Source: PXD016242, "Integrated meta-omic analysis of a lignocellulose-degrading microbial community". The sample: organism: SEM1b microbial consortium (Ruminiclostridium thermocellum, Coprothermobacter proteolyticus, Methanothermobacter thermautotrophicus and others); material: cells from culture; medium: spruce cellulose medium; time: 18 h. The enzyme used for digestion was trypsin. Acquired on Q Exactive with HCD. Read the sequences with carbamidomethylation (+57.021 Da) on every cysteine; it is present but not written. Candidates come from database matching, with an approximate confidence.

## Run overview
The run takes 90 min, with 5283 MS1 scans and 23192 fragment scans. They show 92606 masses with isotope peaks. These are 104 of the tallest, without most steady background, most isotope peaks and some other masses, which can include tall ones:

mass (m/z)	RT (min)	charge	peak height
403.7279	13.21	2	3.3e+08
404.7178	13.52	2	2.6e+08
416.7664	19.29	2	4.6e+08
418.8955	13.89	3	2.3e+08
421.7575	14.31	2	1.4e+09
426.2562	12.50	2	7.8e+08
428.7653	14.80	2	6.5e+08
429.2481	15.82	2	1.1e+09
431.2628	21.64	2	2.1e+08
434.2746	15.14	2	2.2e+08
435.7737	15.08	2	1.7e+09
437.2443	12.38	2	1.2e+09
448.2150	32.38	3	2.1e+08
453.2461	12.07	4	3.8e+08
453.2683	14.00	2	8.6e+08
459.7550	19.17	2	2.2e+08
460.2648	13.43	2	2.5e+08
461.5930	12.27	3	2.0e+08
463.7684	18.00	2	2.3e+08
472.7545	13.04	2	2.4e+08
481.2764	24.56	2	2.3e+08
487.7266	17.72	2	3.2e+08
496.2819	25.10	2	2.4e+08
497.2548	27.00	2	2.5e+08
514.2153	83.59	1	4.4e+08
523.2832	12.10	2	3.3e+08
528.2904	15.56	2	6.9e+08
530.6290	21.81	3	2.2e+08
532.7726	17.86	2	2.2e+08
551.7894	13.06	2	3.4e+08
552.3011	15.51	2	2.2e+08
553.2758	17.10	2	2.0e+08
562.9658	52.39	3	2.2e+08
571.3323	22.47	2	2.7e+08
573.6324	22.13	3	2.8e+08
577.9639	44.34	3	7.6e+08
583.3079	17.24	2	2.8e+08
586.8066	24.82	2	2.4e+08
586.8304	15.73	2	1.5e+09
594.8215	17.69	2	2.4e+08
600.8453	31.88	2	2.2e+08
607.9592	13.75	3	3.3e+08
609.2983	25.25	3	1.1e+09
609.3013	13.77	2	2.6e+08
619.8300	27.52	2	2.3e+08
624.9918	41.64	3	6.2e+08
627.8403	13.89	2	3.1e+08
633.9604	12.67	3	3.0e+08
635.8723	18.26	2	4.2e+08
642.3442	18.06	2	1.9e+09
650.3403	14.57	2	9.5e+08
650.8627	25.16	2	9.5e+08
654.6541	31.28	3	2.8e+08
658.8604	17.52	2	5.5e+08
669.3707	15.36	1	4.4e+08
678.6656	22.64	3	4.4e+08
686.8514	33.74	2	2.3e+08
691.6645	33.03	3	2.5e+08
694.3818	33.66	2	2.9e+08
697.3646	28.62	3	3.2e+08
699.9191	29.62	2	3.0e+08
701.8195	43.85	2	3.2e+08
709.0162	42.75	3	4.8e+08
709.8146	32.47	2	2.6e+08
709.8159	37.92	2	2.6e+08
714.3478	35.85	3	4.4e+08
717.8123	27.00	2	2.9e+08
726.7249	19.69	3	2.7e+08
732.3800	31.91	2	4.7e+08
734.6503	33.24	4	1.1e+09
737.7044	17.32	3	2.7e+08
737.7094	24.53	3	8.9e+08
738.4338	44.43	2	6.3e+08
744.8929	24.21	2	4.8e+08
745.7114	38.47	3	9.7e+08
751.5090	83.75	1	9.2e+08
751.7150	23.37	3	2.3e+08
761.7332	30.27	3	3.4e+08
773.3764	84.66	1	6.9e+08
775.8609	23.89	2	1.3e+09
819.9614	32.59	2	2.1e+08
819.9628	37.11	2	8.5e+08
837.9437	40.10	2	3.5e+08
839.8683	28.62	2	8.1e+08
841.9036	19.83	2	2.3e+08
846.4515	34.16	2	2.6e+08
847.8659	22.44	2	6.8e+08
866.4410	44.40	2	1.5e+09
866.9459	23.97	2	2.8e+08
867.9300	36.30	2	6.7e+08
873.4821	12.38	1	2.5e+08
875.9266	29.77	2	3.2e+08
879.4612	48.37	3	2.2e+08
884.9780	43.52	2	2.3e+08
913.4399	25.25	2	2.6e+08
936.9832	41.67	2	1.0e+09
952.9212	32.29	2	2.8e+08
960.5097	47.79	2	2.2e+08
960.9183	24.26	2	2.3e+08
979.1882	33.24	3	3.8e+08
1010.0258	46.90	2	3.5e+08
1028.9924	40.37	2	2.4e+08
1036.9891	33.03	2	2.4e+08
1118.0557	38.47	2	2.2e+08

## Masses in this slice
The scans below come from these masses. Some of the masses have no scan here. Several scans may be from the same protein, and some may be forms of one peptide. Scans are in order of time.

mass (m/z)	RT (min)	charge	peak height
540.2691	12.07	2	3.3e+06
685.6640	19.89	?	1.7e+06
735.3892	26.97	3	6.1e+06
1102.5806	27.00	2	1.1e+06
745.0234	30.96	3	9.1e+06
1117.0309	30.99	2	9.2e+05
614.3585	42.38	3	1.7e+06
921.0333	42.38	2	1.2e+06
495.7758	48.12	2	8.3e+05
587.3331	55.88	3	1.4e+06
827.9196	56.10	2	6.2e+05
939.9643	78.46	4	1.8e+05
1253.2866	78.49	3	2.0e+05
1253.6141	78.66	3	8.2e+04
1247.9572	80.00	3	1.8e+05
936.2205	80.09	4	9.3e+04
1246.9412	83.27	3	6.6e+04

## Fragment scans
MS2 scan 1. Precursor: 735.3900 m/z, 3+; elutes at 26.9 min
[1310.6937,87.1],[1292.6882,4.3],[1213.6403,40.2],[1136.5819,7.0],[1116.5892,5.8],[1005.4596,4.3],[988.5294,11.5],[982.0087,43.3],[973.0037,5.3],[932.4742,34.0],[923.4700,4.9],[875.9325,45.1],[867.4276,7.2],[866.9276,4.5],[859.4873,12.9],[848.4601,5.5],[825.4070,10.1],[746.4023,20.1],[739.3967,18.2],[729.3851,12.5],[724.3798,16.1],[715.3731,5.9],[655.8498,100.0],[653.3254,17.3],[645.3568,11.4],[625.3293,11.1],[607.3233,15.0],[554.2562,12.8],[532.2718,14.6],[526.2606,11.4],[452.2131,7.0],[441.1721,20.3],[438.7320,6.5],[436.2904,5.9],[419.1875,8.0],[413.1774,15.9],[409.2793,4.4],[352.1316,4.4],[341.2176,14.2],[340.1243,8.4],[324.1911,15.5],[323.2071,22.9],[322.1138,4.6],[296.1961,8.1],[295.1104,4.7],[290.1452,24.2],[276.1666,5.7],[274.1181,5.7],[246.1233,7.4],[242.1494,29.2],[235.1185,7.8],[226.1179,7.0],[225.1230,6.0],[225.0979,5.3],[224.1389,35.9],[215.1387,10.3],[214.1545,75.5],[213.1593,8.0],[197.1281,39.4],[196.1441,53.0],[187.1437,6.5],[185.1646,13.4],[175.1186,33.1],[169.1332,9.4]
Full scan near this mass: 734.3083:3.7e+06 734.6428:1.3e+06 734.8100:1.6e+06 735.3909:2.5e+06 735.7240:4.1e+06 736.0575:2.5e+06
ID: QIVITSDHPPQELTLLEDR
Certainty: high, 99%
Other contenders: none
Fragment matches:
- 175.1186: y1
- 185.1646: internal-IV-28
- 187.1437: internal-IT-28
- 197.1281: internal-IT-18
- 213.1593: internal-IV
- 214.1545: a2
- 215.1387: internal-IT
- 224.1389: b2-18
- 225.1230: b2-17
- 226.1179: internal-PQ
- 235.1185: internal-HP
- 242.1494: b2
- 290.1452: y2
- 322.1138: internal-SDH-18
- 323.2071: b3-18
- 324.1911: b3-17
- 340.1243: internal-SDH
- 341.2176: b3
- 419.1875: y3
- 436.2904: b4-18
- 438.7320: b8-18^2
- 441.1721: internal-TSDH
- 452.2131: internal-PPQE
- 532.2718: y4
- 607.3233: y10^2
- 645.3568: y5
- 655.8498: y11^2
- 715.3731: y12-18^2
- 724.3798: y12^2
- 729.3851: precursor-18^3
- 739.3967: b7-18
- 746.4023: y6
- 825.4070: y14^2
- 859.4873: y7
- 866.9276: y15-18^2
- 867.4276: y15-18^2+i
- 875.9325: y15^2
- 923.4700: y16-18^2
- 932.4742: y16^2
- 973.0037: y17-18^2
- 982.0087: y17^2
- 988.5294: y8
- 1116.5892: y9
- 1213.6403: y10
- 1292.6882: y11-18
- 1310.6937: y11

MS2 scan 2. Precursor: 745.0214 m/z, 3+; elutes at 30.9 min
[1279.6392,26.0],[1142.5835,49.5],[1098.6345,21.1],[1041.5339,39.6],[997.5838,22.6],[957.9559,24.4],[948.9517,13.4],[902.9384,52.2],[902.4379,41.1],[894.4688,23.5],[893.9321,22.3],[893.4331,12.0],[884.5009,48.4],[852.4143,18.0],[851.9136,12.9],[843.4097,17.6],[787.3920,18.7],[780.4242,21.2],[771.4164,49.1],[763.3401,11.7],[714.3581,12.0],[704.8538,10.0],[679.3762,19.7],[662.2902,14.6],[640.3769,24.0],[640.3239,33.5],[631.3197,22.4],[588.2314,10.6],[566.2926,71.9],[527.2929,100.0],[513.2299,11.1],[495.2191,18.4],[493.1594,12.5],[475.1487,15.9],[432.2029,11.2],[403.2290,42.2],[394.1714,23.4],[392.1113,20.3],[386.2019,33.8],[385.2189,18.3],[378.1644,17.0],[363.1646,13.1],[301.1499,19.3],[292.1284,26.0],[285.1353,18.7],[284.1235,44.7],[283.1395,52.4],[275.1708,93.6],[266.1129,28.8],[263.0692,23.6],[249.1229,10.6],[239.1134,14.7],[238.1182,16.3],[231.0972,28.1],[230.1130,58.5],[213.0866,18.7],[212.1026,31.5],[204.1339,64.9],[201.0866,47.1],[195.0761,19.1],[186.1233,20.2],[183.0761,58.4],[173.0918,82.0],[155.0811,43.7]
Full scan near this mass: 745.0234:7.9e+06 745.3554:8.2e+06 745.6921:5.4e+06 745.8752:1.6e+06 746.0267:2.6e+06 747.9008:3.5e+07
ID: EATQTEFFHTFNTLYQAGK
Certainty: high, 99%
Other contenders: none
Fragment matches:
- 173.0918: a2
- 183.0761: b2-18
- 186.1233: y2-18
- 201.0866: b2
- 204.1339: y2
- 212.1026: internal-TQ-18
- 213.0866: internal-TE-18
- 230.1130: internal-TQ
- 231.0972: internal-TE
- 239.1134: internal-HT
- 249.1229: internal-TF
- 275.1708: y3
- 283.1395: internal-ATQ-18
- 284.1235: b3-18
- 285.1353: internal-FH
- 292.1284: internal-YQ
- 301.1499: internal-ATQ
- 363.1646: internal-TFN
- 378.1644: internal-TEF
- 385.2189: y4-18
- 386.2019: y4-17
- 403.2290: y4
- 432.2029: internal-FFH
- 513.2299: b5-18
- 566.2926: y5
- 631.3197: y11-18^2
- 640.3239: y11^2
- 679.3762: y6
- 704.8538: y12-18^2
- 780.4242: y7
- 787.3920: y13^2
- 851.9136: y14^2
- 852.4143: y14^2+i
- 893.4331: y15-18^2
- 893.9321: y15-17^2
- 894.4688: y8
- 902.4379: y15^2
- 902.9384: y15^2+i
- 957.9559: y16-17^2
- 1041.5339: y9
- 1142.5835: y10
- 1279.6392: y11
Another precursor seems to contribute: M[Oxidation]DETLLMIPGPTR, charge 2, m/z 745.37; its peaks: b2 263.0692, b3 392.1113, b4 493.1594, y5 527.2929, y6 640.3769, y7 771.4164, y8 884.5009, y9 997.5838, y10 1098.6345

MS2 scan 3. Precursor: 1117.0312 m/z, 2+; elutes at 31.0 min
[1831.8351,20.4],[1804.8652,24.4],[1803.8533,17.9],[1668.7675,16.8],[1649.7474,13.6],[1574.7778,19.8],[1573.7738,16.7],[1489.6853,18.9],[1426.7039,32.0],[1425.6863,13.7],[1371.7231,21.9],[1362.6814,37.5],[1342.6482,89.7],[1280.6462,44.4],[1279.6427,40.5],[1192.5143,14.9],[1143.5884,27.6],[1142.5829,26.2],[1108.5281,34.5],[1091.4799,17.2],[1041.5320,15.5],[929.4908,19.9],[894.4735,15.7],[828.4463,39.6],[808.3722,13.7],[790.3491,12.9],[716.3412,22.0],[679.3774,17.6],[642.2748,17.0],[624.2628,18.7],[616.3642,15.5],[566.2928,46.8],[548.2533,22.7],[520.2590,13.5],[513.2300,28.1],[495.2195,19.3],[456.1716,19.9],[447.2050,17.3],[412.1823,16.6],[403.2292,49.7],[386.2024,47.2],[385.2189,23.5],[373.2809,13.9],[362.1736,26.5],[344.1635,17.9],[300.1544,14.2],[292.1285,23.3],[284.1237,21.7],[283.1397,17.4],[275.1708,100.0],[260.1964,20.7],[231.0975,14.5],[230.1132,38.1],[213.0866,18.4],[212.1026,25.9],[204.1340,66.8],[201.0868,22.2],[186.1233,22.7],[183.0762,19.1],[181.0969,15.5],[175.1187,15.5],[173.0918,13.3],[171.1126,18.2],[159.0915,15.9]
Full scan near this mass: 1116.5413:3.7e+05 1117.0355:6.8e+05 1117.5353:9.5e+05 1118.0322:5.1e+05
Same neutral mass as scan 2, in a different charge state and at about the same time. Shared peaks include scan 2's y3, y4, y5, y6, y8, y9, y10 and y11.
ID: EATQTEFFHTFNTLYQAGK
Certainty: high, 99%
Other contenders: none
Fragment matches:
- 173.0918: a2
- 183.0762: b2-18
- 186.1233: y2-18
- 201.0868: b2
- 204.1340: y2
- 212.1026: internal-TQ-18
- 213.0866: internal-TE-18
- 230.1132: internal-TQ
- 231.0975: internal-TE
- 275.1708: y3
- 284.1237: b3-18
- 292.1285: internal-YQ
- 385.2189: y4-18
- 386.2024: y4-17
- 403.2292: y4
- 412.1823: b4-18
- 513.2300: b5-18
- 566.2928: y5
- 642.2748: b6-18
- 679.3774: y6
- 894.4735: y8
- 1041.5320: y9
- 1091.4799: b9
- 1108.5281: precursor-17^2
- 1142.5829: y10
- 1143.5884: y10+i
- 1192.5143: b10
- 1279.6427: y11
- 1280.6462: y11+i
- 1426.7039: y12
- 1573.7738: y13
- 1574.7778: y13+i
- 1649.7474: b14-18
- 1803.8533: y15
- 1804.8652: y15+i

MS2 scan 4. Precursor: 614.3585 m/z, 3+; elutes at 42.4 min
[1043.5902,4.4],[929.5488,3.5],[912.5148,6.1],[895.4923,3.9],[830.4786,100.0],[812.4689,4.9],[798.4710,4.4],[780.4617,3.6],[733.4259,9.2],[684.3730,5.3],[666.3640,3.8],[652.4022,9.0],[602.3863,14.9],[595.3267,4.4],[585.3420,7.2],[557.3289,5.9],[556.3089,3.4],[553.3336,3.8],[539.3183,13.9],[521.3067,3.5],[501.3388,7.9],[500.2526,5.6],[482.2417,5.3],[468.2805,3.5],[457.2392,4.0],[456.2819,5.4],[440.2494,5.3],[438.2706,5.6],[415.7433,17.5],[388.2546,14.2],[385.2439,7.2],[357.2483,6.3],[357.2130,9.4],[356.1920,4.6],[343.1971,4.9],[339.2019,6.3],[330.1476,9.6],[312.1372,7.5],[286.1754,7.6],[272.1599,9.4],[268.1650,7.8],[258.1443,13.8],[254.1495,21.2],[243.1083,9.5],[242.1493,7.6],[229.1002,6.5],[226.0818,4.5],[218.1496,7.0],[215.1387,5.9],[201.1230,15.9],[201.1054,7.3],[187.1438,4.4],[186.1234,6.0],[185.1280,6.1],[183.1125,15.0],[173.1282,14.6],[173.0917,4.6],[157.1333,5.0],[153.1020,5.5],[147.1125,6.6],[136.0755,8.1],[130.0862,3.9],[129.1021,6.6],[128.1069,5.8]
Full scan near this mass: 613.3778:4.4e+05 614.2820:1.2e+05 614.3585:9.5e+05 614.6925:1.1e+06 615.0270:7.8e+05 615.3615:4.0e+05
ID: VTALATLQNVPMTLGLAK
Certainty: high, 99%
Other contenders: none
Fragment matches:
- 129.1021: y1-18
- 130.0862: y1-17
- 147.1125: y1
- 157.1333: internal-AL-28
- 173.0917: internal-TA
- 173.1282: a2
- 183.1125: b2-18
- 185.1280: internal-AL
- 187.1438: internal-TL-28
- 201.1054: internal-PM-28
- 201.1230: b2
- 215.1387: internal-TL
- 218.1496: y2
- 229.1002: internal-PM
- 242.1493: internal-LQ
- 243.1083: internal-QN
- 254.1495: b3-18
- 268.1650: internal-TAL-18
- 272.1599: b3
- 286.1754: internal-TAL
- 312.1372: internal-PMT-18
- 330.1476: internal-PMT
- 343.1971: internal-TLQ
- 356.1920: internal-LQN
- 357.2130: internal-TALA
- 357.2483: a4
- 385.2439: b4
- 388.2546: y4
- 415.7433: y8^2
- 438.2706: b5-18
- 456.2819: b5
- 457.2392: internal-TLQN
- 500.2526: internal-PMTLG
- 501.3388: y5
- 539.3183: b6-18
- 557.3289: b6
- 602.3863: y6
- 652.4022: b7-18
- 733.4259: y7
- 780.4617: b8-18
- 798.4710: b8
- 812.4689: y8-18
- 830.4786: y8
- 895.4923: b9-17
- 912.5148: b9
- 929.5488: y9
- 1043.5902: y10

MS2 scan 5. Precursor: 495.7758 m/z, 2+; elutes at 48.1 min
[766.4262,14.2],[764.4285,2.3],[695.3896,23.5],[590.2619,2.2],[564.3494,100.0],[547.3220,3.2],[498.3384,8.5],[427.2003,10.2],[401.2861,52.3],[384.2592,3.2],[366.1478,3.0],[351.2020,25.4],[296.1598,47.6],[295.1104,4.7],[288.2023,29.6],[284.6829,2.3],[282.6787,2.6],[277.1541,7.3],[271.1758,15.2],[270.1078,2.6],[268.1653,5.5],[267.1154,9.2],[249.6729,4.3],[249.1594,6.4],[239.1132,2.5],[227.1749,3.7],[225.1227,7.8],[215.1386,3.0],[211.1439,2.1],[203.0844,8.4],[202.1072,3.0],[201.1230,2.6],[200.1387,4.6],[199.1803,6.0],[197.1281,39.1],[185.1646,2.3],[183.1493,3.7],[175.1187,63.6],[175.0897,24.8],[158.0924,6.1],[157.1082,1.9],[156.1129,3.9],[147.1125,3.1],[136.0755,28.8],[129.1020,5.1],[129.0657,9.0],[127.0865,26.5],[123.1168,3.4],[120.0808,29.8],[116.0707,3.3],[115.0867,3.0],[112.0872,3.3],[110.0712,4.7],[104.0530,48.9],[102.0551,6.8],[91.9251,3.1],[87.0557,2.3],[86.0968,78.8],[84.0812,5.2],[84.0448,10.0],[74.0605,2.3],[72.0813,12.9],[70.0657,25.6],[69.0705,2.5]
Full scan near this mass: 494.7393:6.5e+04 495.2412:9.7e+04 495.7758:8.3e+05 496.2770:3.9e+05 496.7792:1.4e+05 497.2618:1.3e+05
ID: [Gln->pyro-Glu]-QIAMYLIR
Certainty: high, 99%
Other contenders: none
Fragment matches:
- 84.0448: a1
- 86.0968: imm L/I
- 104.0530: imm M
- 112.0872: imm R-17
- 136.0755: imm Y
- 157.1082: y1-18
- 158.0924: y1-17
- 175.0897: internal-AM-28
- 175.1187: y1
- 197.1281: a2
- 199.1803: internal-LI-28
- 203.0844: internal-AM
- 225.1227: b2
- 227.1749: internal-LI
- 249.1594: internal-YL-28
- 267.1154: internal-MY-28
- 268.1653: a3
- 271.1758: y2-17
- 277.1541: internal-YL
- 282.6787: y4^2
- 288.2023: y2
- 295.1104: internal-MY
- 296.1598: b3
- 366.1478: internal-AMY
- 384.2592: y3-17
- 401.2861: y3
- 427.2003: b4
- 547.3220: y4-17
- 564.3494: y4
- 590.2619: b5
- 695.3896: y5
- 766.4262: y6

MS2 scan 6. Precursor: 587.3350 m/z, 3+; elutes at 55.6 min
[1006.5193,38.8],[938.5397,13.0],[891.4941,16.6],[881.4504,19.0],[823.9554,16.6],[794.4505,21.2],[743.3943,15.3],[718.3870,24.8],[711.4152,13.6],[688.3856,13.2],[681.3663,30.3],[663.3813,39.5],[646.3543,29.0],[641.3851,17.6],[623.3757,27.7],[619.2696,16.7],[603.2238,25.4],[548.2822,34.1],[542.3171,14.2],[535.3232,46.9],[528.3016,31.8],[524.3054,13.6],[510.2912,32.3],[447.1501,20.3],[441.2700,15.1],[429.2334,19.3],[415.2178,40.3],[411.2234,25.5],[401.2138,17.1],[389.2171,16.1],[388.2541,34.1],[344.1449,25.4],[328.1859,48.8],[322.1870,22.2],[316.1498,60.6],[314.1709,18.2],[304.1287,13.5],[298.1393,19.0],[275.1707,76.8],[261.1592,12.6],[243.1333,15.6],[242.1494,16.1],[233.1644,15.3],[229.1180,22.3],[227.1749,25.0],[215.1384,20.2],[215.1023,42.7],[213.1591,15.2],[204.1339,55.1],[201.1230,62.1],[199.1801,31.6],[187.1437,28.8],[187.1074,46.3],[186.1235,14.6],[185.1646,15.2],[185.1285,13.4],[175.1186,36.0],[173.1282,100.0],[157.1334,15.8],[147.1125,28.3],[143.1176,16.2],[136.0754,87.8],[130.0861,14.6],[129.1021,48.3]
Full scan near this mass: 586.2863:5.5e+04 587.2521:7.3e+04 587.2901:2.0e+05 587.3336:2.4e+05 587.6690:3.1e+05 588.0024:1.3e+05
ID: TVDVLLIDDIQFIAGK
Certainty: high, 99%
Other contenders: none
Fragment matches:
- 129.1021: y1-18
- 130.0861: y1-17
- 147.1125: y1
- 157.1334: internal-IA-28
- 173.1282: a2
- 185.1285: internal-IA
- 185.1646: internal-VL-28
- 186.1235: y2-18
- 187.1074: y2-17
- 199.1801: internal-LL-28
- 201.1230: b2
- 204.1339: y2
- 213.1591: internal-VL
- 215.1023: internal-VD
- 227.1749: internal-LL
- 229.1180: internal-ID
- 233.1644: internal-FI-28
- 242.1494: internal-IQ
- 261.1592: internal-FI
- 275.1707: y3
- 298.1393: b3-18
- 314.1709: internal-VDV
- 316.1498: b3
- 328.1859: internal-DVL
- 344.1449: internal-IDD
- 388.2541: y4
- 389.2171: internal-IQF
- 415.2178: b4
- 441.2700: internal-DVLL
- 510.2912: b5-18
- 528.3016: b5
- 535.3232: y5
- 623.3757: b6-18
- 641.3851: b6
- 646.3543: y6-17
- 663.3813: y6
- 891.4941: y8
- 1006.5193: y9

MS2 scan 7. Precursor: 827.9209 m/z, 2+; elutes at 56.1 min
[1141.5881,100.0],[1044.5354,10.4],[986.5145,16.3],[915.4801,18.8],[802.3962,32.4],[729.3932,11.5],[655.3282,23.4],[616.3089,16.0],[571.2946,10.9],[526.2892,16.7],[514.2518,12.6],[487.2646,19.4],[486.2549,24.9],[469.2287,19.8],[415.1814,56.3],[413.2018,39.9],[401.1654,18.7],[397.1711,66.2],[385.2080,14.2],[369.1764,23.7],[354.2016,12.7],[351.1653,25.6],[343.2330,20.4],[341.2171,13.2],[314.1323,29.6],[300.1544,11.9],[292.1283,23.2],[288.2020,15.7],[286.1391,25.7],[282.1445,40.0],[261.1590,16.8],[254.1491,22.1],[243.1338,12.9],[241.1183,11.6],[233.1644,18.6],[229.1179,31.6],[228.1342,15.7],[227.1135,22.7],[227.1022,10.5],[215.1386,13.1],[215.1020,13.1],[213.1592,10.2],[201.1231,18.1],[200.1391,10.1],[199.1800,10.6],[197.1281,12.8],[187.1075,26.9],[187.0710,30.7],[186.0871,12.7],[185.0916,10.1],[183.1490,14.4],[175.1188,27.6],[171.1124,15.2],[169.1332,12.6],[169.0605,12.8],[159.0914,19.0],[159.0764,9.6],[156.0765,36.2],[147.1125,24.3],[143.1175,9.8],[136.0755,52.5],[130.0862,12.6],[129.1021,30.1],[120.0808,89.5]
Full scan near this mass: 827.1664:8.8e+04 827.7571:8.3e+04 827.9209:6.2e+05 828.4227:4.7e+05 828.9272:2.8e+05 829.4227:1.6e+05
ID: EGLDVPSEVIEFIAH
Certainty: high, 99%
Other contenders: none
Fragment matches:
- 120.0808: imm F
- 156.0765: y1
- 159.0764: a2
- 169.0605: b2-18
- 187.0710: b2
- 227.1135: y2
- 282.1445: b3-18
- 286.1391: internal-GLD
- 300.1544: b3
- 314.1323: internal-PSE
- 385.2080: internal-GLDV
- 397.1711: b4-18
- 413.2018: internal-VPSE
- 415.1814: b4
- 486.2549: a5
- 487.2646: y4
- 514.2518: b5
- 526.2892: internal-PSEVI
- 571.2946: y10^2
- 616.3089: y5
- 655.3282: internal-PSEVIE
- 729.3932: y6
- 1044.5354: y9
- 1141.5881: y10

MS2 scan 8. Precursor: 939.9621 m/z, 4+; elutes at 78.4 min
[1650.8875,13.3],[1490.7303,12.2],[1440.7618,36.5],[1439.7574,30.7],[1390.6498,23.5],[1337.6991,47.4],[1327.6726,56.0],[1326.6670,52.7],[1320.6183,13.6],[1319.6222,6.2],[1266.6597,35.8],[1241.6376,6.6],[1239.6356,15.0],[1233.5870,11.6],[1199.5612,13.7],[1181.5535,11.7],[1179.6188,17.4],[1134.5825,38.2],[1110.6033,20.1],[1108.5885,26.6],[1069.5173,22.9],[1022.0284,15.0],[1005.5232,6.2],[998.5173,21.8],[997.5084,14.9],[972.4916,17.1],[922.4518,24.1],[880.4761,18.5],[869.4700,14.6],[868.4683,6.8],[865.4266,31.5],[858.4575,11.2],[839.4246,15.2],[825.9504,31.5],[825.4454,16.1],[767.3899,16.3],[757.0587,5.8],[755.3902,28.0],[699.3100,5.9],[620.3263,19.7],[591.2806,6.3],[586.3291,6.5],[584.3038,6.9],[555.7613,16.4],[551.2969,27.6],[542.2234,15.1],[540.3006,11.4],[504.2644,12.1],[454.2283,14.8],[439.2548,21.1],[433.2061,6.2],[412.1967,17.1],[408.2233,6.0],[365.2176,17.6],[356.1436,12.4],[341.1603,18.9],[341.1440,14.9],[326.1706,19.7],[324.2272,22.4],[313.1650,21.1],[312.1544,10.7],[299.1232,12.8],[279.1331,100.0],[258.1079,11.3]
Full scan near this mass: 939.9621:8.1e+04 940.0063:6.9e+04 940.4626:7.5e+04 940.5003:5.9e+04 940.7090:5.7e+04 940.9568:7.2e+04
ID: QALGDVNTNQSAVLN[Deamidated]AQTIAEQVASYFGM[Oxidation]TLEDLK
Certainty: very low, 30%
Other contenders: QALGDVNTNQSAVLNAQTIAEQVASYFGM[Oxidation]TLEDLK with an M+1 precursor [very low, 15%]; QALGDVNTNQSAVLNAQTIAEQ[Deamidated]VASYFGM[Oxidation]TLEDLK [very low, 10%]; QALGDVNTNQSAVLNAQ[Deamidated]TIAEQVASYFGM[Oxidation]TLEDLK [very low, 5%]
Fragment matches for the leading candidate:
- 504.2644: y4
- 584.3038: b6
- 858.4575: y8-64
- 865.4266: y7
- 922.4518: y8
- 1005.5232: y9-64
- 1069.5173: y9
- 1181.5535: b12-18
- 1199.5612: b12
- 1319.6222: y11
- 1390.6498: y12

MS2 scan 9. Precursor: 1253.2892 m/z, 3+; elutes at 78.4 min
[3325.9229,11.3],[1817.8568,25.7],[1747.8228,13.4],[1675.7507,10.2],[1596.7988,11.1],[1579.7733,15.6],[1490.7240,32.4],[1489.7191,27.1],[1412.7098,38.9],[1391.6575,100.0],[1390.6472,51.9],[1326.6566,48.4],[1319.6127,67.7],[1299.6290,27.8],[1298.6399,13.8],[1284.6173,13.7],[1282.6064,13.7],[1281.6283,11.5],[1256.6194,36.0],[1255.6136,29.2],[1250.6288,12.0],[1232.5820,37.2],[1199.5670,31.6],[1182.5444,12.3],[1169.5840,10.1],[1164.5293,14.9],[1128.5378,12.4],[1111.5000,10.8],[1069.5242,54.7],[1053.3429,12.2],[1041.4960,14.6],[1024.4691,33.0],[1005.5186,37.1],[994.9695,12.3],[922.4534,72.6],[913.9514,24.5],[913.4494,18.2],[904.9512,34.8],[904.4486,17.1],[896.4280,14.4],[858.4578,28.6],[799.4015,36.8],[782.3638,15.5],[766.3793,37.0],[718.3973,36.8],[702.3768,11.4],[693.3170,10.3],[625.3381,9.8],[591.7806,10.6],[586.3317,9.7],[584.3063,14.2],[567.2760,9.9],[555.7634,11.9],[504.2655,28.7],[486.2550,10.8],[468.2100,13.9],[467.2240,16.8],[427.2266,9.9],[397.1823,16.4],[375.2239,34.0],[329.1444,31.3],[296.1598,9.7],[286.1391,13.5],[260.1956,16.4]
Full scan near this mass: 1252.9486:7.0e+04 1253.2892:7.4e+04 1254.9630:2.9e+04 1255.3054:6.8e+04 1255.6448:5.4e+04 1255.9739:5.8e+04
ID: QALGDVNTNQSAVLNAQTIAEQVASYFGM[Oxidation]TLEDLK with an M+2 precursor
Certainty: fairly high, 95%
Other contenders: none
Fragment matches:
- 260.1956: y2
- 286.1391: internal-LGD
- 296.1598: b3-17
- 329.1444: internal-DVN
- 375.2239: y3
- 427.2266: internal-LNAQ
- 467.2240: b5-18
- 468.2100: b5-17
- 486.2550: y4-18
- 504.2655: y4
- 567.2760: b6-17
- 584.3063: b6
- 718.3973: y6
- 782.3638: b8-17
- 799.4015: b8
- 858.4578: y8-64
- 896.4280: b9-17
- 904.4486: y8-18
- 913.4494: b9
- 922.4534: y8
- 1005.5186: y9-64
- 1024.4691: b10-17
- 1041.4960: b10
- 1069.5242: y9
- 1111.5000: b11-17
- 1128.5378: b11
- 1182.5444: b12-17
- 1199.5670: b12
- 1232.5820: y10
- 1255.6136: y11-64
- 1256.6194: y11-64+i
- 1281.6283: b13-17
- 1298.6399: b13
- 1319.6127: y11
- 1326.6566: y12-64
- 1390.6472: y12
- 1391.6575: y12+i
- 1489.7191: y13
- 1490.7240: y13+i
- 1579.7733: b16-17
- 1596.7988: b16
- 1817.8568: y16

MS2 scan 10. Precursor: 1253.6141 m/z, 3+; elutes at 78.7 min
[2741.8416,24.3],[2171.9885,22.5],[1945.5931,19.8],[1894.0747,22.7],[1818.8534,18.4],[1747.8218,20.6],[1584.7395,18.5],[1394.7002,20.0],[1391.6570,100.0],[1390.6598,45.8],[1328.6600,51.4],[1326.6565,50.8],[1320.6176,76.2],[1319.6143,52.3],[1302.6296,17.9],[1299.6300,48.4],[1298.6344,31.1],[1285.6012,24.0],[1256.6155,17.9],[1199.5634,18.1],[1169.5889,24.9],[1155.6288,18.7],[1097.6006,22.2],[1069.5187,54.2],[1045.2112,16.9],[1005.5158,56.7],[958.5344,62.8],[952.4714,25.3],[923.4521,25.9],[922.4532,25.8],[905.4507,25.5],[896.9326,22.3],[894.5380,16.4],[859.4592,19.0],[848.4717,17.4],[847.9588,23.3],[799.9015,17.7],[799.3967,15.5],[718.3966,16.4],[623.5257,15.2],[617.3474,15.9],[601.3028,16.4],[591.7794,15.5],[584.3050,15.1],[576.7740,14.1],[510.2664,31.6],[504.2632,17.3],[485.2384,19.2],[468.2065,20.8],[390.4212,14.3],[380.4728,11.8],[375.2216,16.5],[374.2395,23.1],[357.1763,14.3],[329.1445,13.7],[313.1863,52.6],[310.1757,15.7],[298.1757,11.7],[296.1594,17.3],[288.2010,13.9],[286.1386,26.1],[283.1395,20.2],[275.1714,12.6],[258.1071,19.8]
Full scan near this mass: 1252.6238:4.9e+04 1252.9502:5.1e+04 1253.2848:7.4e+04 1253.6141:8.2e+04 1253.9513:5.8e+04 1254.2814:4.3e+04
ID: QALGDVNTNQSAVLNAQTIAEQ[Deamidated]VASYFGM[Oxidation]TLEDLK with an M+2 precursor
Certainty: fairly high, 85%
Other contenders: none
Fragment matches:
- 286.1386: internal-LGD
- 296.1594: b3-17
- 313.1863: b3
- 329.1445: internal-DVN
- 357.1763: internal-ALGD
- 375.2216: y3
- 468.2065: b5-17
- 485.2384: b5
- 504.2632: y4
- 584.3050: b6
- 617.3474: y5
- 718.3966: y6
- 799.3967: b8
- 922.4532: y8
- 923.4521: y8+i
- 1069.5187: y9
- 1199.5634: b12
- 1298.6344: b13
- 1299.6300: b13+i
- 1319.6143: y11
- 1320.6176: y11+i
- 1326.6565: y12-64
- 1390.6598: y12
- 1391.6570: y12+i
- 1394.7002: b14-17
- 1747.8218: y15
- 1818.8534: y16

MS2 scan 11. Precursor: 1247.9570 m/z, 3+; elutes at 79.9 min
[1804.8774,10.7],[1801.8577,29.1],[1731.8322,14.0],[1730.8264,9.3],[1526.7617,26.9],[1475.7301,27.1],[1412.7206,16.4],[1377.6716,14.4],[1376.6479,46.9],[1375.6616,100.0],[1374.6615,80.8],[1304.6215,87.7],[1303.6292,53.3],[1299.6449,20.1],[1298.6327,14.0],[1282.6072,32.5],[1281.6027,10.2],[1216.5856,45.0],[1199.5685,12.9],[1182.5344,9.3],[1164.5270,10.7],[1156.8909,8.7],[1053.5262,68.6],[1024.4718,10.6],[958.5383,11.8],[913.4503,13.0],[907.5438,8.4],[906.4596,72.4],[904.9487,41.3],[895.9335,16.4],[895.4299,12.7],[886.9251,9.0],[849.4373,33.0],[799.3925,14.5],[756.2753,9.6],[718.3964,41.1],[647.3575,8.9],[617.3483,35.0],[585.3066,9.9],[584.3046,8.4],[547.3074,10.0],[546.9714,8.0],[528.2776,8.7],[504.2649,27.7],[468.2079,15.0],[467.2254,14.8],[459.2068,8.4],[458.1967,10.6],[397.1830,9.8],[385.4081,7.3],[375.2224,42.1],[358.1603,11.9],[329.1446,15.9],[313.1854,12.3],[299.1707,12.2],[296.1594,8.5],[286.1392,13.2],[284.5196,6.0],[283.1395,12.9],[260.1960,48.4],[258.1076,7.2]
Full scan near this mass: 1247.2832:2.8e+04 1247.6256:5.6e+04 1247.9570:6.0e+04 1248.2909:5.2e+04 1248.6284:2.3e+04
ID: QALGDVNTNQSAVLNAQTIAEQVASYFGMTLEDLK with an M+2 precursor
Certainty: fairly high, 90%
Other contenders: QALGDVNTNQSAVLN[Deamidated]AQTIAEQVASYFGMTLEDLK with an M+1 precursor [very low, 5%]
Fragment matches for the leading candidate:
- 258.1076: internal-EQ
- 260.1960: y2
- 286.1392: internal-LGD
- 296.1594: b3-17
- 299.1707: internal-LNA
- 313.1854: b3
- 329.1446: internal-DVN
- 358.1603: internal-LED
- 375.2224: y3
- 458.1967: internal-NTNQ
- 459.2068: internal-TLED
- 467.2254: b5-18
- 468.2079: b5-17
- 504.2649: y4
- 584.3046: b6
- 585.3066: b6+i
- 617.3483: y5
- 718.3964: y6
- 799.3925: b8
- 849.4373: y7
- 895.4299: b9-18
- 906.4596: y8
- 1024.4718: b10-17
- 1053.5262: y9
- 1182.5344: b12-17
- 1199.5685: b12
- 1216.5856: y10
- 1281.6027: b13-17
- 1282.6072: b13-17+i
- 1298.6327: b13
- 1299.6449: b13+i
- 1303.6292: y11
- 1304.6215: y11+i
- 1374.6615: y12
- 1375.6616: y12+i
- 1730.8264: y15
- 1731.8322: y15+i
- 1801.8577: y16

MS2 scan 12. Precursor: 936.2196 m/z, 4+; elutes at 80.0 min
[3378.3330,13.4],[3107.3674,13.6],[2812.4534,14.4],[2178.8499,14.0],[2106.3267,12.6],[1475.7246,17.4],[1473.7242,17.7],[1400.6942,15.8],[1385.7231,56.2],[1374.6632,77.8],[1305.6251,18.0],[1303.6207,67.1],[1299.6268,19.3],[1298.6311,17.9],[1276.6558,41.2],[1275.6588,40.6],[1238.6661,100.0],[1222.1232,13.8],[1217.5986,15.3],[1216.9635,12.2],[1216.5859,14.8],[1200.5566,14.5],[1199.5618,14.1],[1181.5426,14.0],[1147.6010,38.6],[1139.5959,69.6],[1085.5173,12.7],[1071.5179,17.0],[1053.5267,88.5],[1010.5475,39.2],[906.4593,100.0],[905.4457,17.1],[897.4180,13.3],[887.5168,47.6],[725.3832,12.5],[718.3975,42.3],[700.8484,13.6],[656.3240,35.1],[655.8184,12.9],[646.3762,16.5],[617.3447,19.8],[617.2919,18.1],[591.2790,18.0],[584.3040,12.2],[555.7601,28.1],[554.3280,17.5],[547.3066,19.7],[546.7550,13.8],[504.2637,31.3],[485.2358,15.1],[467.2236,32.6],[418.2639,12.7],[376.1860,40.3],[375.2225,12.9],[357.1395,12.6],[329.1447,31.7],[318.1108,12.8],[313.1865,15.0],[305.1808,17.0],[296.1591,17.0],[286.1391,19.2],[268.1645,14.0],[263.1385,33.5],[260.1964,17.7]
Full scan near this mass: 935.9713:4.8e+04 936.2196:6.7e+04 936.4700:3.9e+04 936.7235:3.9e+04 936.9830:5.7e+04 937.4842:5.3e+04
ID: QALGDVNTNQSAVLNAQTIAEQVASYFGMTLEDLK with an M+2 precursor
Certainty: medium, 80%
Other contenders: QALGDVNTNQSAVLN[Deamidated]AQTIAEQVASYFGMTLEDLK with an M+1 precursor [very low, 5%]
Fragment matches for the leading candidate:
- 260.1964: y2
- 286.1391: internal-LGD
- 296.1591: b3-17
- 313.1865: b3
- 329.1447: internal-DVN
- 375.2225: y3
- 467.2236: b5-18
- 485.2358: b5
- 504.2637: y4
- 584.3040: b6
- 617.3447: y5
- 718.3975: y6
- 906.4593: y8
- 1053.5267: y9
- 1181.5426: b12-18
- 1199.5618: b12
- 1200.5566: b12+i
- 1216.5859: y10
- 1217.5986: y10+i
- 1298.6311: b13
- 1299.6268: b13+i
- 1303.6207: y11
- 1374.6632: y12
- 1473.7242: y13

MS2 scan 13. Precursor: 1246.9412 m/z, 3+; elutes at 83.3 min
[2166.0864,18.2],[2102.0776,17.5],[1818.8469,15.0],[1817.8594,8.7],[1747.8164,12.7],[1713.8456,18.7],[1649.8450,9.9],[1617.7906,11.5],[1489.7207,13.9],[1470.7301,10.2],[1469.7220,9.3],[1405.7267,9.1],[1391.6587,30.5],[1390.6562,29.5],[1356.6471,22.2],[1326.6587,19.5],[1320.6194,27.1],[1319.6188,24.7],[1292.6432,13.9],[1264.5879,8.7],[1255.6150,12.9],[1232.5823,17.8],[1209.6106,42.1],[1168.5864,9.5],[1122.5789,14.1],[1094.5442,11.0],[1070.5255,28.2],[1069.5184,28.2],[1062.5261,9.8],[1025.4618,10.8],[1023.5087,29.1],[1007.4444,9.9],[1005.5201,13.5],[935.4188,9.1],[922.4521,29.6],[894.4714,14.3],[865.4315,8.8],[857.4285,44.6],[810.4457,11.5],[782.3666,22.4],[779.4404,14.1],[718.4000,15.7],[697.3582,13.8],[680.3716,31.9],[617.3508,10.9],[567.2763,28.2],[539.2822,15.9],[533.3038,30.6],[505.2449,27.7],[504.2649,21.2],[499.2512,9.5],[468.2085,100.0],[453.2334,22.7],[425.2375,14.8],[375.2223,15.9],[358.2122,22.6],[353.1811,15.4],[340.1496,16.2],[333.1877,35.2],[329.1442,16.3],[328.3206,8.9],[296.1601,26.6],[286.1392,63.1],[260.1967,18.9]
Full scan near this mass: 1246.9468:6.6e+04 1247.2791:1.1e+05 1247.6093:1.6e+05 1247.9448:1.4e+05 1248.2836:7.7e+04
ID: [Gln->pyro-Glu]-QALGDVNTNQSAVLNAQTIAEQVASYFGM[Oxidation]TLEDLK
Certainty: high, 99%
Other contenders: none
Fragment matches:
- 260.1967: y2
- 286.1392: internal-LGD
- 296.1601: b3
- 329.1442: internal-DVN
- 353.1811: b4
- 375.2223: y3
- 468.2085: b5
- 504.2649: y4
- 539.2822: a6
- 567.2763: b6
- 617.3508: y5
- 718.4000: y6
- 782.3666: b8
- 865.4315: y7
- 922.4521: y8
- 1005.5201: y9-64
- 1007.4444: b10-17
- 1069.5184: y9
- 1070.5255: y9+i
- 1168.5864: y10-64
- 1232.5823: y10
- 1255.6150: y11-64
- 1264.5879: b13-17
- 1319.6188: y11
- 1320.6194: y11+i
- 1326.6587: y12-64
- 1390.6562: y12
- 1391.6587: y12+i
- 1489.7207: y13
- 1617.7906: y14
- 1817.8594: y16

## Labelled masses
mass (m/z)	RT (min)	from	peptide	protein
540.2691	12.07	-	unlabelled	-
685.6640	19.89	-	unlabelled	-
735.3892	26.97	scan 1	QIVITSDHPPQELTLLEDR	dnaA
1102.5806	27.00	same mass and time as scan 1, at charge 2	QIVITSDHPPQELTLLEDR	dnaA
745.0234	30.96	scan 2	EATQTEFFHTFNTLYQAGK	dnaA
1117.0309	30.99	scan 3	EATQTEFFHTFNTLYQAGK	dnaA
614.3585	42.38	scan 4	VTALATLQNVPMTLGLAK	dnaA
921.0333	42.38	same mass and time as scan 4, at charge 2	VTALATLQNVPMTLGLAK	dnaA
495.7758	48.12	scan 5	[Gln->pyro-Glu]-QIAMYLIR	dnaA
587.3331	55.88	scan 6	TVDVLLIDDIQFIAGK	dnaA
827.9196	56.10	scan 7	EGLDVPSEVIEFIAH	dnaA
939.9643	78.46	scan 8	QALGDVNTNQSAVLN[Deamidated]AQTIAEQVASYFGM[Oxidation]TLEDLK (only a guess)	dnaA, if the peptide is right
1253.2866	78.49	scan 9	QALGDVNTNQSAVLNAQTIAEQVASYFGM[Oxidation]TLEDLK with an M+2 precursor	dnaA
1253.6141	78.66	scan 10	QALGDVNTNQSAVLNAQTIAEQ[Deamidated]VASYFGM[Oxidation]TLEDLK with an M+2 precursor	dnaA
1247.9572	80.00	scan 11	QALGDVNTNQSAVLNAQTIAEQVASYFGMTLEDLK with an M+2 precursor	dnaA
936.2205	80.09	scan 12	QALGDVNTNQSAVLNAQTIAEQVASYFGMTLEDLK with an M+2 precursor (uncertain)	dnaA
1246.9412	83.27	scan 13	[Gln->pyro-Glu]-QALGDVNTNQSAVLNAQTIAEQVASYFGM[Oxidation]TLEDLK	dnaA

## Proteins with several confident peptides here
- Scans 1, 2, 3, 4, 5, 6, 7, 9, 10, 11, 12 and 13: 7 peptides of Chromosomal replication initiator protein DnaA (dnaA, B5Y6N7, Coprothermobacter proteolyticus). These scans cover residues 303-356, 388-402, 418-470 and 483-490 of its 543 residues. Scan 8 may belong here too.